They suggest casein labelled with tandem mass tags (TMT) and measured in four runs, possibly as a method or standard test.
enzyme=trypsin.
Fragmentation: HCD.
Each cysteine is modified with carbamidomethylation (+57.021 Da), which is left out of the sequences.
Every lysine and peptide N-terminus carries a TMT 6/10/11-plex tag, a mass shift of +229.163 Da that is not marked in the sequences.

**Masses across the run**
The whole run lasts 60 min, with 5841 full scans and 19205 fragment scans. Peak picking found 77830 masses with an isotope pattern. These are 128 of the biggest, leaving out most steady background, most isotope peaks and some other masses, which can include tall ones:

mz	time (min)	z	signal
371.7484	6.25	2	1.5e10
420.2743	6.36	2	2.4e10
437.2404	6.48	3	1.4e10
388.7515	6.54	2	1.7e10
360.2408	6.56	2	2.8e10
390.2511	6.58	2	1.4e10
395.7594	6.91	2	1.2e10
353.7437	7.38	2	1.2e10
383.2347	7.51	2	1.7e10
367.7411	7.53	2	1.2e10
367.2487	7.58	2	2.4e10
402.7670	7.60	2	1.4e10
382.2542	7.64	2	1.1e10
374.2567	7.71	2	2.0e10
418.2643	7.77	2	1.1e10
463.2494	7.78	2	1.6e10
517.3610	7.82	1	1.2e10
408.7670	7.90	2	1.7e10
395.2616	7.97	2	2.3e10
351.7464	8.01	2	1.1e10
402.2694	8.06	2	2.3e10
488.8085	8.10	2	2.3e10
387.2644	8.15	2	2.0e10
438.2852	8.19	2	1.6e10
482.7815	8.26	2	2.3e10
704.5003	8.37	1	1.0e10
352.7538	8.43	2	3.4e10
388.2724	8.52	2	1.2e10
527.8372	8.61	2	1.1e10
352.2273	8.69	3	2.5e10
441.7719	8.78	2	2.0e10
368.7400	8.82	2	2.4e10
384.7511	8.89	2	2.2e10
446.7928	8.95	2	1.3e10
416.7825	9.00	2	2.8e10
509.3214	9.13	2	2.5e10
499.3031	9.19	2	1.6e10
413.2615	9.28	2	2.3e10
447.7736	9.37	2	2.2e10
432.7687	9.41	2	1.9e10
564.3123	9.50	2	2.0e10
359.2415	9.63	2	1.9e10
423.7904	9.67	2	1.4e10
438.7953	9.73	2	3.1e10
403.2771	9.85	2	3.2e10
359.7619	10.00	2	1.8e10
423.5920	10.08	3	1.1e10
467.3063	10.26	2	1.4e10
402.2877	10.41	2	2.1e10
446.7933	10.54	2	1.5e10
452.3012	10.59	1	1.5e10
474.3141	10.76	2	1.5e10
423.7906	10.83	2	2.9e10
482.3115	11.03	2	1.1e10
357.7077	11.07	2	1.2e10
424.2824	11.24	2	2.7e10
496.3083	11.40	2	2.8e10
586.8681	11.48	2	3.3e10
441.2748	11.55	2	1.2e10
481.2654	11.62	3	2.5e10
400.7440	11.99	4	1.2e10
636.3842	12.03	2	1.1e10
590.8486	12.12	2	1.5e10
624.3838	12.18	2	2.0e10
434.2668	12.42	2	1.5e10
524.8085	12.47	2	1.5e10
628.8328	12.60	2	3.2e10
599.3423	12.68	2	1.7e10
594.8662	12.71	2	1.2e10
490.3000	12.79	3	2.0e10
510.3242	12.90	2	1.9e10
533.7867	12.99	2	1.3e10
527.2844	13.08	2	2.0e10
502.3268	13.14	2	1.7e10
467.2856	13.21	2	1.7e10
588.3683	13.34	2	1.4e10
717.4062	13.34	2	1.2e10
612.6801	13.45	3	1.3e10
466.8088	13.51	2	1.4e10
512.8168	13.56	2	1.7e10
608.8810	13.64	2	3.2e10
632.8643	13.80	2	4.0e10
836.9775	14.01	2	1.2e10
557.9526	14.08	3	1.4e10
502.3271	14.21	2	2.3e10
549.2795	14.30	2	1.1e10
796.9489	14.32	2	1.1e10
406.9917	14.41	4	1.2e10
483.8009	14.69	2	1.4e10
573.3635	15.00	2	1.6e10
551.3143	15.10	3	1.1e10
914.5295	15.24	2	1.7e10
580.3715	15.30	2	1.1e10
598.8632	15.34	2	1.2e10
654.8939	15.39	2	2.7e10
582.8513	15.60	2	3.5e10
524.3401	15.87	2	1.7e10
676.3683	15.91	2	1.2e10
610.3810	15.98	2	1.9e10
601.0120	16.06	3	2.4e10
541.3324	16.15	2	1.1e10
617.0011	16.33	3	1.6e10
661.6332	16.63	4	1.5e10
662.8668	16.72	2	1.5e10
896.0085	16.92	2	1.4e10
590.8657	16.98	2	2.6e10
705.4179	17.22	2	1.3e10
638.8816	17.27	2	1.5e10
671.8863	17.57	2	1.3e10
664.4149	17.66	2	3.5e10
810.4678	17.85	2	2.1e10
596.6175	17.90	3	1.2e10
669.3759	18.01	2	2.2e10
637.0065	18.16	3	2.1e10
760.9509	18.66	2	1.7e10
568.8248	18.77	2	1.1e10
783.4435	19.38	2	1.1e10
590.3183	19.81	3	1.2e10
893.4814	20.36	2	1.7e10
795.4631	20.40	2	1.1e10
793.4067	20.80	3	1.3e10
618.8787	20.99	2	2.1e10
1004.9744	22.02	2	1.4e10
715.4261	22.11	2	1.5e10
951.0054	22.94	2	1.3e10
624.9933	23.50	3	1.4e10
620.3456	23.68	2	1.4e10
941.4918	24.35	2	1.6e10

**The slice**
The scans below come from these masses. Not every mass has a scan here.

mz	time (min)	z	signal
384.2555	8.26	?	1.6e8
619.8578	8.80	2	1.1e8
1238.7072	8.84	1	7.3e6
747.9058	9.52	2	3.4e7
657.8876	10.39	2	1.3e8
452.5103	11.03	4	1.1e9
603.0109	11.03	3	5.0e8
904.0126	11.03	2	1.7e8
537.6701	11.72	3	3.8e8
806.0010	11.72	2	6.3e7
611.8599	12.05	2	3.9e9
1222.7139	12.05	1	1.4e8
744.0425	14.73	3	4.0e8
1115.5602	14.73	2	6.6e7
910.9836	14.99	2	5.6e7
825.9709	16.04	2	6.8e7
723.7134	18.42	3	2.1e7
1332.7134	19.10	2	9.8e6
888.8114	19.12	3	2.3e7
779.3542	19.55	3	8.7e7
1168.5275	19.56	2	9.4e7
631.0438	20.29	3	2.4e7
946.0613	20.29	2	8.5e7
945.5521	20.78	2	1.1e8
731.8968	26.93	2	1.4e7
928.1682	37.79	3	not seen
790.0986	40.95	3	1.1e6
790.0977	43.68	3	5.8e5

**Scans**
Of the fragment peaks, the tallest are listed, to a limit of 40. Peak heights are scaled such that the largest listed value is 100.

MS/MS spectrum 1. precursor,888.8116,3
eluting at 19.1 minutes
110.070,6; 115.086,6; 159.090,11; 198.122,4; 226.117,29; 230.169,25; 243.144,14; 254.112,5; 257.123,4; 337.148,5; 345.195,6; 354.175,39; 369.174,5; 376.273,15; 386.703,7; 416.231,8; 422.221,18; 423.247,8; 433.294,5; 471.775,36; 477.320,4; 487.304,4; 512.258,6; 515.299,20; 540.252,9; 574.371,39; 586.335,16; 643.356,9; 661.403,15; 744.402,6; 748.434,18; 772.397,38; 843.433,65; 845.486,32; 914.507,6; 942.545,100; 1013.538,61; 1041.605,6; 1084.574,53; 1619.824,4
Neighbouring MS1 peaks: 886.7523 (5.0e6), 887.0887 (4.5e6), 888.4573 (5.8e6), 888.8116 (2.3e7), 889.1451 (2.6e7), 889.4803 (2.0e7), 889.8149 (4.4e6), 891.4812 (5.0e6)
Best match: DAVAGEAVAAPQQWVPPSSPTK (secure, 99%)
Fragment assignments:
159.090	imm. W
198.122	int(PQ-CO)
226.117	int(PQ)
230.169	intact tag
257.123	int(QQ)
345.195	b1
354.175	int(PQQ)
369.174	int(PPSS)
376.273	y1
416.231	b2
423.247	y6^2
471.775	y7^2
477.320	y2
487.304	a3
515.299	b3
540.252	int(PQQW)
574.371	y3
586.335	b4
643.356	b5
661.403	y4
744.402	a6
748.434	y5
772.397	b6
843.433	b7
845.486	y6
942.545	y7
1013.538	b9
1041.605	y8
1084.574	b10

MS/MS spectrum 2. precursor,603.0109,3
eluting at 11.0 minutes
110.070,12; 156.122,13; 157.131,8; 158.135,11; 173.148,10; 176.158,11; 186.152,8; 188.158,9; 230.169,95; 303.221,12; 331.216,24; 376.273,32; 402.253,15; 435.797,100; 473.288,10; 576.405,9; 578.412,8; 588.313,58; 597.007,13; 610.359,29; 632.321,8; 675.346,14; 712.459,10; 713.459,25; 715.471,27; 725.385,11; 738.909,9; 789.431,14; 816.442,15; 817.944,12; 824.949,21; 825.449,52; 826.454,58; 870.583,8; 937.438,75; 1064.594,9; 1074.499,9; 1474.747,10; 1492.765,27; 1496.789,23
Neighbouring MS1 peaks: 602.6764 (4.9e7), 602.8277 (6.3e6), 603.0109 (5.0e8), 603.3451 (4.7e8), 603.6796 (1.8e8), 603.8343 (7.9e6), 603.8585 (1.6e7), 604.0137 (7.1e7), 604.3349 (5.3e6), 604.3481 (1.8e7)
Best match: TAADSFDHKK (secure, 99%)
Fragment assignments:
110.070	imm. H
230.169	intact tag
303.221	a1
331.216	b1
376.273	y1
402.253	b2
435.797	y3^2
473.288	b3
588.313	b4
597.007	precursor-H2O^3
610.359	y6^2
675.346	b5
738.909	y9^2
870.583	y3
937.438	b7
1074.499	b8

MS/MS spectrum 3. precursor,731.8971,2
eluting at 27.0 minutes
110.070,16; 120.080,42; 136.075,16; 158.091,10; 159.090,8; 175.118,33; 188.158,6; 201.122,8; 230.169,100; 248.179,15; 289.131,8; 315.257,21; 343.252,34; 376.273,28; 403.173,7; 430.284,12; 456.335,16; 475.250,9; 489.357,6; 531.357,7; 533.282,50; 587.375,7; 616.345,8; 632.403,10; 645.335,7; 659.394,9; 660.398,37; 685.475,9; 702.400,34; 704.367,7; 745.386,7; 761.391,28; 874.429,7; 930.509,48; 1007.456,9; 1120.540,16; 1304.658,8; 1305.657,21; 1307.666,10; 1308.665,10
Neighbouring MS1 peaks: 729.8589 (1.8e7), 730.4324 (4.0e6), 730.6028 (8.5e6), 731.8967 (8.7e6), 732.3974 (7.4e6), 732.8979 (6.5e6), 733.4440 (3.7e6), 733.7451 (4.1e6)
Best match: LLMDLDINMR (secure, 99%)
Fragment assignments:
158.091	y1-NH3
175.118	y1
230.169	intact tag
289.131	y2-NH3
315.257	a1
343.252	b1
403.173	y3-NH3
456.335	b2
533.282	y4
587.375	b3
702.400	b4
761.391	y6
930.509	b6
1007.456	y8
1120.540	y9

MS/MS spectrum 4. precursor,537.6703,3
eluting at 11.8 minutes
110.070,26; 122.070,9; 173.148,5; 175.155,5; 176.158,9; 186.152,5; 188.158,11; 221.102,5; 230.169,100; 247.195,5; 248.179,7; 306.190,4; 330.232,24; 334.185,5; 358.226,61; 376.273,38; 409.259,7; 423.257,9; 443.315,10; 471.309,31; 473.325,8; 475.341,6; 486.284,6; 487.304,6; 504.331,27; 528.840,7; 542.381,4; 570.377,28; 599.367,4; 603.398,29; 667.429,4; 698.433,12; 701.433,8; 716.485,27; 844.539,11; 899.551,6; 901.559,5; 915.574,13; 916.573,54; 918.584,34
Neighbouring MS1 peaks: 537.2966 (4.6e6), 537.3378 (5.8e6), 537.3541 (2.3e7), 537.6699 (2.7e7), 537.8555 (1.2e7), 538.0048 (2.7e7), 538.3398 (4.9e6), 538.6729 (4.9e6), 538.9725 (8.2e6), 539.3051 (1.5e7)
Best match: KEEVPPPK (secure, 99%)
Fragment assignments:
230.169	intact tag
376.273	y1
423.257	b3^2
473.325	y2
570.377	y3
667.429	y4

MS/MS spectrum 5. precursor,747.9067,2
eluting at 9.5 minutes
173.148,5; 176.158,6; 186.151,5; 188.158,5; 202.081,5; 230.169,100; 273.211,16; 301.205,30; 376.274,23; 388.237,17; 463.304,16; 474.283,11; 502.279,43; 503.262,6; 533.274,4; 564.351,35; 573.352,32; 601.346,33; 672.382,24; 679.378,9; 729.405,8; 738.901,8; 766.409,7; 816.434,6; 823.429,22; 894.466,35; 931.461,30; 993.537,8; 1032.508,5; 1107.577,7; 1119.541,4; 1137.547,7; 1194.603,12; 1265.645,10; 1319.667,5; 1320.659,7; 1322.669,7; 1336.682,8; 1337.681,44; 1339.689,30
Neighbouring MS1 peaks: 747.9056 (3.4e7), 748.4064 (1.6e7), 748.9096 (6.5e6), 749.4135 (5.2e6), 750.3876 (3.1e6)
Best match: ASNVAGSDTSK (secure, 99%)
Fragment assignments:
202.081	int(SN)
230.169	intact tag
273.211	a1
301.205	b1
376.274	y1
388.237	b2
463.304	y2
474.283	a3
502.279	b3
564.351	y3
573.352	a4
601.346	b4
672.382	b5
679.378	y4
729.405	b6
738.901	precursor-H2O^2
766.409	y5
816.434	b7
823.429	y6
894.466	y7
931.461	b8
993.537	y8
1032.508	b9
1107.577	y9
1119.541	b10
1194.603	y10

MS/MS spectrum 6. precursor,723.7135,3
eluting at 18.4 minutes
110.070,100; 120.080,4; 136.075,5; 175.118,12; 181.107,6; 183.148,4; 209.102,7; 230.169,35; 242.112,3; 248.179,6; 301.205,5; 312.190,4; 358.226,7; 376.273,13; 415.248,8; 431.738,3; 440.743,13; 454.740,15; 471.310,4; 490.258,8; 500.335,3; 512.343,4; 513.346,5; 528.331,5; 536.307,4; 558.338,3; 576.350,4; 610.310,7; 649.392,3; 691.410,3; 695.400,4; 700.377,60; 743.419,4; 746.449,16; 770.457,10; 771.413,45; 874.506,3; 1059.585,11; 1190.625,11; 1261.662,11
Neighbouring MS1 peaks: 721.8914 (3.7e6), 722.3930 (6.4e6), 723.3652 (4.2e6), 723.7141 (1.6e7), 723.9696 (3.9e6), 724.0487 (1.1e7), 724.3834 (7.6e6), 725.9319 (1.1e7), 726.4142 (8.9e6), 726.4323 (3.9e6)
Best match: ANIGDAHAMGQQPITFLR (secure, 99%)
Fragment assignments:
110.070	imm. H
120.080	imm. F
175.118	y1
181.107	int(AH-CO)
209.102	int(AH)
230.169	intact tag
301.205	b1
312.190	int(PIT)
415.248	b2
454.740	b7^2
490.258	b8^2
500.335	a3
528.331	b3
649.392	y5
700.377	b5
743.419	a6
746.449	y6
771.413	b6
874.506	y7
1059.585	y9
1190.625	y10
1261.662	y11

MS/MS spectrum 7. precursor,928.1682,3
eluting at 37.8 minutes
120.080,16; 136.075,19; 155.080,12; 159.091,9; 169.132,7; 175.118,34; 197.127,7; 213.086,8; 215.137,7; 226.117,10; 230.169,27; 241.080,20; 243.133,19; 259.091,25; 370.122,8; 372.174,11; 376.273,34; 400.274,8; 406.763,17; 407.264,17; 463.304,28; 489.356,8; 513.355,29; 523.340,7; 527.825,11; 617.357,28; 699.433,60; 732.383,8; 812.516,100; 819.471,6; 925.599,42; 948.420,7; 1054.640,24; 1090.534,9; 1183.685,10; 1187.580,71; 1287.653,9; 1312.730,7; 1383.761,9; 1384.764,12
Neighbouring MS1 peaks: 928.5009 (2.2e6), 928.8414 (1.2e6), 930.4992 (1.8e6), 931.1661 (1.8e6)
Best match: GLLWLLEEEALVPGATEDTLLDR (secure, 99%)
Fragment assignments:
155.080	int(PG)
159.091	imm. W
169.132	int(VP-CO)
175.118	y1
197.127	int(VP)
215.137	int(TL)
226.117	int(PGA)
230.169	intact tag
241.080	int(EE-H2O)
243.133	int(LE)
259.091	int(EE)
372.174	int(LEE)
400.274	b2
513.355	b3
617.357	y5
699.433	b4
732.383	y6
812.516	b5
925.599	b6
1054.640	b7
1090.534	y10
1183.685	b8
1187.580	y11
1312.730	b9
1383.761	b10
1384.764	b10 isotope

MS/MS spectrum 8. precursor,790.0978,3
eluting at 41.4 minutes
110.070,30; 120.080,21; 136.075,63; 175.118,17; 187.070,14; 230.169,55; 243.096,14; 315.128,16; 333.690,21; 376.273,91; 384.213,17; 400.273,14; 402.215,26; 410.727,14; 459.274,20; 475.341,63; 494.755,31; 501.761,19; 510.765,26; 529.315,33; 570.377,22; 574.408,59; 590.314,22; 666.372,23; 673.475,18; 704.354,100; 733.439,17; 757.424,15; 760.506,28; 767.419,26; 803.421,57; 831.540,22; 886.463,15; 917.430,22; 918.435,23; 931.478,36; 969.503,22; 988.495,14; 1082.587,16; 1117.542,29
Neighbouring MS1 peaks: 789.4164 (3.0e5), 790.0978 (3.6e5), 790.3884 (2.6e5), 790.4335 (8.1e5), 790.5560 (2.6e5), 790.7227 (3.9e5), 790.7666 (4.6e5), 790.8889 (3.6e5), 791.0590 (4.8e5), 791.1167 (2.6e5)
Best match: ASAMNVQGEVSAYASVVVK (secure, 99%)
Fragment assignments:
136.075	imm. Y
187.070	int(GE)
230.169	intact tag
315.128	int(QGE)
376.273	y1
459.274	b3
475.341	y2
574.408	y3
590.314	b4
673.475	y4
704.354	b5
760.506	y5
803.421	b6
831.540	y6
931.478	b7
988.495	b8
1117.542	b9

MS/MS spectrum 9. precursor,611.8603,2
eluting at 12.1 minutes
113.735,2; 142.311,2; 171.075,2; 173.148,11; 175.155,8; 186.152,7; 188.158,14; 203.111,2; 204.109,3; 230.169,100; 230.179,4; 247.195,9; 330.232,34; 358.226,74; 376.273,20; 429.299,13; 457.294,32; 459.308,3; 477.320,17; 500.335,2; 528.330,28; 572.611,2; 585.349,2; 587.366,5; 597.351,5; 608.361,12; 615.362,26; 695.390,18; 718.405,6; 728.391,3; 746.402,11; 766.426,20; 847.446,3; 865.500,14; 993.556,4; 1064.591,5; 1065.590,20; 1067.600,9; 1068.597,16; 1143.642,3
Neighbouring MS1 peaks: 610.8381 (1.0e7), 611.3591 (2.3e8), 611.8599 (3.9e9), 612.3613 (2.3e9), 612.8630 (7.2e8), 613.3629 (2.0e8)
Best match: QVASMTK (secure, 99%)
Fragment assignments:
230.169	intact tag
330.232	a1
358.226	b1
376.273	y1
429.299	a2
457.294	b2
459.308	y2-H2O
477.320	y2
500.335	a3
528.330	b3
587.366	a4
597.351	b4-H2O
608.361	y3
615.362	b4
695.390	y4
718.405	a5
728.391	b5-H2O
746.402	b5
766.426	y5
847.446	b6
865.500	y6

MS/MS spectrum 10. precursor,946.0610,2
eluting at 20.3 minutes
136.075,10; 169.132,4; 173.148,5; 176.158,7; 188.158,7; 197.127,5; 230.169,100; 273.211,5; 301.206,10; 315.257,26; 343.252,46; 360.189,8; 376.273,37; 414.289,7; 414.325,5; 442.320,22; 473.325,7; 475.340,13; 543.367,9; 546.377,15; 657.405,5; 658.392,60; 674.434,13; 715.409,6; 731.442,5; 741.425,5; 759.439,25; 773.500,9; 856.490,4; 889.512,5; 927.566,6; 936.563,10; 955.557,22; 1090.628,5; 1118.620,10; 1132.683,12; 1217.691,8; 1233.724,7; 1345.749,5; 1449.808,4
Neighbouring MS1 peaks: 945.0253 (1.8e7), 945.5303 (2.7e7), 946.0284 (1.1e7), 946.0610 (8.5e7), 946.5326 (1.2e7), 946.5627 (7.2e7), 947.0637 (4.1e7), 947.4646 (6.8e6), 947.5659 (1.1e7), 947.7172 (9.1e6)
Best match: LVTDTPVYVQAVK (secure, 99%)
Fragment assignments:
136.075	imm. Y
169.132	int(PV-CO)
197.127	int(PV)
230.169	intact tag
315.257	a1
343.252	b1
360.189	int(PVY)
376.273	y1
414.325	a2
442.320	b2
475.340	y2
543.367	b3
546.377	y3
657.405	y4-NH3
658.392	b4
674.434	y4
731.442	a5
741.425	b5-H2O
759.439	b5
773.500	y5
856.490	b6
927.566	a7
936.563	y6
955.557	b7
1090.628	a8
1118.620	b8
1132.683	y8
1217.691	b9
1233.724	y9
1345.749	b10
1449.808	y11

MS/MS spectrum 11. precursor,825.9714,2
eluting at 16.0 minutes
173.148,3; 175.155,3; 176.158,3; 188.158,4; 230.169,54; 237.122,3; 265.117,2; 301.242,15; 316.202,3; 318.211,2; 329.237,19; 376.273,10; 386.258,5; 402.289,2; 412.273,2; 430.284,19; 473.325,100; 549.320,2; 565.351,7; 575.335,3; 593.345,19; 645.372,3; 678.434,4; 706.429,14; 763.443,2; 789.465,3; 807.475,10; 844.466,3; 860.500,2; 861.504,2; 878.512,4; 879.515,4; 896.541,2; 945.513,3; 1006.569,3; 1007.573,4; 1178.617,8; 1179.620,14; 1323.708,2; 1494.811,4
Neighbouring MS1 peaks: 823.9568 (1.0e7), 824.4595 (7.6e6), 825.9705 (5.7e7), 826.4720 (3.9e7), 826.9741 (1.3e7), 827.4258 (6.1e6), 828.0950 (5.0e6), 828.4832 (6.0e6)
Best match: VTYLTAQGDPK (secure, 99%)
Fragment assignments:
230.169	intact tag
237.122	int(TY-CO)
265.117	int(TY)
301.242	a1
329.237	b1
376.273	y1
402.289	a2
412.273	b2-H2O
430.284	b2
473.325	y2
565.351	a3
575.335	b3-H2O
593.345	b3
645.372	y4
678.434	a4
706.429	b4
789.465	b5-H2O
807.475	b5
844.466	y6
860.500	b6-H2O
878.512	b6
879.515	b6 isotope
945.513	y7
1006.569	b7
1178.617	b9

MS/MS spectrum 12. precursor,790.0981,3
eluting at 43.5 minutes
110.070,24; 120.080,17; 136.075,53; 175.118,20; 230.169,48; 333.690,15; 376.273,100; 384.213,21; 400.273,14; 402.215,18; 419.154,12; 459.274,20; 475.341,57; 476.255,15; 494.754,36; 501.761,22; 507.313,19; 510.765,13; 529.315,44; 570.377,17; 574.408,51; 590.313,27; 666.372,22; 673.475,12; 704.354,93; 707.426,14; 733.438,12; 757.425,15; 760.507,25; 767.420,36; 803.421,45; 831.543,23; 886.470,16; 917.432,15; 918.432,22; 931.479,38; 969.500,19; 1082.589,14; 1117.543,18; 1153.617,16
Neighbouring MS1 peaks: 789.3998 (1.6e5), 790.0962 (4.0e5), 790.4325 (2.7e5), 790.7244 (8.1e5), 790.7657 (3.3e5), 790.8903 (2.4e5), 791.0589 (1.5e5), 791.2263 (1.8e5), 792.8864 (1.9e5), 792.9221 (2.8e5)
The same precursor as scan 8, but 2 min later. The peaks in common include that scan's b7, b9, y1, y2, y3, y4, y5 and y6.
Best match: ASAMNVQGEVSAYASVVVK (secure, 99%)
Fragment assignments:
136.075	imm. Y
230.169	intact tag
376.273	y1
459.274	b3
475.341	y2
574.408	y3
590.313	b4
673.475	y4
704.354	b5
760.507	y5
803.421	b6
831.543	y6
931.479	b7
1117.543	b9

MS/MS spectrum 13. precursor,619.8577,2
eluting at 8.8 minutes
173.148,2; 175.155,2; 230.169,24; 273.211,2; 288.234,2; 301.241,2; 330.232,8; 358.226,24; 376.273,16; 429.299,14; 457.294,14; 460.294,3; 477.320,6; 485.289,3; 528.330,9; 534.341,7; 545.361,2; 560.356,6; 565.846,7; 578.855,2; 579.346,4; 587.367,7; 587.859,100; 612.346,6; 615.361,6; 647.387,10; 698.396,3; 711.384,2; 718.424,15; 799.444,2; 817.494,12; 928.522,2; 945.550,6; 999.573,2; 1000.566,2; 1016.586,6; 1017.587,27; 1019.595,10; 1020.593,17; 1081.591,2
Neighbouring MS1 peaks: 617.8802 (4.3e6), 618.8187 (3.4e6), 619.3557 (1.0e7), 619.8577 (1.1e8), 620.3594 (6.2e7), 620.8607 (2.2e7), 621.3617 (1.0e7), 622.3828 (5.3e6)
Relative to scan 9, the neutral mass is about 15.99 Da heavier. Recurring here: that scan's b1, b2, b3, b4, y1 and y2. Shifted by that mass: that scan's y4 to 711.384.
Best match: QVASM[+15.9949]TK (secure, 99%)
Fragment assignments:
230.169	intact tag
330.232	a1
358.226	b1
376.273	y1
429.299	a2
457.294	b2
460.294	y2-NH3
477.320	y2
528.330	b3
560.356	y3-CH4SO
587.367	a4
587.859	precursor-CH4SO^2
615.361	b4
647.387	y4-CH4SO
698.396	b5-CH4SO
711.384	y4
718.424	y5-CH4SO
799.444	b6-CH4SO
817.494	y6-CH4SO

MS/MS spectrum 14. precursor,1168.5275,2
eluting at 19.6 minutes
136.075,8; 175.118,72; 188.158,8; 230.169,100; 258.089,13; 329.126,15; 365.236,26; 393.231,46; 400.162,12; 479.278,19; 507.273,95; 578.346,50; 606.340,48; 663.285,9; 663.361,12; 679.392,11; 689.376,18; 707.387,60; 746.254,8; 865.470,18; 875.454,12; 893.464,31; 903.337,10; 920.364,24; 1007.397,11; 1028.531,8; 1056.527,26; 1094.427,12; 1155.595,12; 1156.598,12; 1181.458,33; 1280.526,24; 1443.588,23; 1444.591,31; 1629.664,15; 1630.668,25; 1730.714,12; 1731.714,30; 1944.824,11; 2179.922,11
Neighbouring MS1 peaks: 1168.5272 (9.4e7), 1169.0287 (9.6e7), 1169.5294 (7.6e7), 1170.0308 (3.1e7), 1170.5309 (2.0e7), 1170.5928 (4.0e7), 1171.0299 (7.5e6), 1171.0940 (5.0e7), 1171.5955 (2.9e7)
Best match: YNVTWYVSSSPCAACADR (secure, 99%)
Fragment assignments:
136.075	imm. Y
175.118	y1
230.169	intact tag
258.089	int(PC)
329.126	int(PCA)
365.236	a1
393.231	b1
400.162	int(PCAA)
479.278	a2
507.273	b2
578.346	a3
606.340	b3
663.285	y6
679.392	a4
689.376	b4-H2O
707.387	b4
865.470	a5
875.454	b5-H2O
893.464	b5
903.337	y8-NH3
920.364	y8
1007.397	y9
1028.531	a6
1056.527	b6
1094.427	y10
1155.595	b7
1156.598	b7 isotope
1181.458	y11
1280.526	y12
1443.588	y13
1444.591	y13 isotope
1629.664	y14
1630.668	y14 isotope
1730.714	y15

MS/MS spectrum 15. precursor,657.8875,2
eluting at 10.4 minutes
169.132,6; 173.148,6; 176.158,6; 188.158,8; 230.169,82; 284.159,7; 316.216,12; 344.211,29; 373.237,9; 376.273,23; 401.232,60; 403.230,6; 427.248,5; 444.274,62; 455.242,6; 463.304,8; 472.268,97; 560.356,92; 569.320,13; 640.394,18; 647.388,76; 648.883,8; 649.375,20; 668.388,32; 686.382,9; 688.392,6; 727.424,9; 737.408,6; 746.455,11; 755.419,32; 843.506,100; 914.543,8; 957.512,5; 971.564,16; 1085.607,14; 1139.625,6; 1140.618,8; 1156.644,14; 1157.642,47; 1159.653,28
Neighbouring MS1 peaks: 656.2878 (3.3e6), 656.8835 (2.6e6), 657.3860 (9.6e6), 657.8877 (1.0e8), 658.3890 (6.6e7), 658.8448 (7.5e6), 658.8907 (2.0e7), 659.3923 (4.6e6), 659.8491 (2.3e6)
Best match: NGAPVSPSK (secure, 99%)
Fragment assignments:
230.169	intact tag
284.159	int(PVS)
316.216	a1
344.211	b1
373.237	a2
376.273	y1
401.232	b2
444.274	a3
455.242	b3-NH3
463.304	y2
472.268	b3
560.356	y3
569.320	b4
640.394	a5
647.388	y4
648.883	precursor-H2O^2
649.375	precursor-NH3^2
668.388	b5
727.424	a6
737.408	b6-H2O
746.455	y5
755.419	b6
843.506	y6
914.543	y7
971.564	y8

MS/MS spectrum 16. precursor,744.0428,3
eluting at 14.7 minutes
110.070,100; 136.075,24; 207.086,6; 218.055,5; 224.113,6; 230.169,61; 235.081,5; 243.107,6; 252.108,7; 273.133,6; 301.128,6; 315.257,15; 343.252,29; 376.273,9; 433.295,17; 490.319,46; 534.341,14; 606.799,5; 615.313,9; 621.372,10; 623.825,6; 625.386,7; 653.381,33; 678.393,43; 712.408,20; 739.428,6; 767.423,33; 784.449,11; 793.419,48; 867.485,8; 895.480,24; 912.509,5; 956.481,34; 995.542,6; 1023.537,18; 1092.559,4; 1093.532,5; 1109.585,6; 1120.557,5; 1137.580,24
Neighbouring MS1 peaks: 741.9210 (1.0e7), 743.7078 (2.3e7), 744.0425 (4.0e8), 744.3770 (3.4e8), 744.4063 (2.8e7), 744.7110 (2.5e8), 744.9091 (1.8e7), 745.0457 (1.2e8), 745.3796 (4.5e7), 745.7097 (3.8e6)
Best match: IFYNQQNHYDGSTGK (secure, 99%)
Fragment assignments:
110.070	imm. H
136.075	imm. Y
224.113	int(NH-CO)
230.169	intact tag
243.107	int(NQ)
252.108	int(NH)
273.133	int(HY-CO)
301.128	int(HY)
315.257	a1
343.252	b1
376.273	y1
433.295	y2
490.319	b2
534.341	y3
621.372	y4
625.386	a3
653.381	b3
678.393	y5
739.428	a4
767.423	b4
793.419	y6
867.485	a5
895.480	b5
956.481	y7
995.542	a6
1023.537	b6
1093.532	y8
1109.585	a7
1120.557	b7-NH3
1137.580	b7

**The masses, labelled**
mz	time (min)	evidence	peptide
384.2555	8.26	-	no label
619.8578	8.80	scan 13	QVASM[+15.9949]TK
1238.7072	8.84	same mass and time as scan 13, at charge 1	QVASM[+15.9949]TK
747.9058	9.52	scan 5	ASNVAGSDTSK
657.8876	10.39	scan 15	NGAPVSPSK
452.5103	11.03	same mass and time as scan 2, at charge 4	TAADSFDHKK
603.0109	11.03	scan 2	TAADSFDHKK
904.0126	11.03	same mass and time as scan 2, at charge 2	TAADSFDHKK
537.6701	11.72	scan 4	KEEVPPPK
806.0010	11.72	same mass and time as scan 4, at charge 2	KEEVPPPK
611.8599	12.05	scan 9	QVASMTK
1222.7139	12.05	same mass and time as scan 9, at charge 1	QVASMTK
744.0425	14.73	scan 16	IFYNQQNHYDGSTGK
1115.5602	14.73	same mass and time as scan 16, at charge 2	IFYNQQNHYDGSTGK
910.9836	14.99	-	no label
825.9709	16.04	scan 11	VTYLTAQGDPK
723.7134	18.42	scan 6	ANIGDAHAMGQQPITFLR
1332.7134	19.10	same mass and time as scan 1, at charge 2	DAVAGEAVAAPQQWVPPSSPTK
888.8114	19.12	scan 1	DAVAGEAVAAPQQWVPPSSPTK
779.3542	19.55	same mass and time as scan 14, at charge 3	YNVTWYVSSSPCAACADR
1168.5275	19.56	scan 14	YNVTWYVSSSPCAACADR
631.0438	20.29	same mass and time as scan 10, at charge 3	LVTDTPVYVQAVK
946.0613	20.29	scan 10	LVTDTPVYVQAVK
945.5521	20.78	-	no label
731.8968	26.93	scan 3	LLMDLDINMR
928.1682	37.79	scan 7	GLLWLLEEEALVPGATEDTLLDR
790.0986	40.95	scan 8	ASAMNVQGEVSAYASVVVK
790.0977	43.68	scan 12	ASAMNVQGEVSAYASVVVK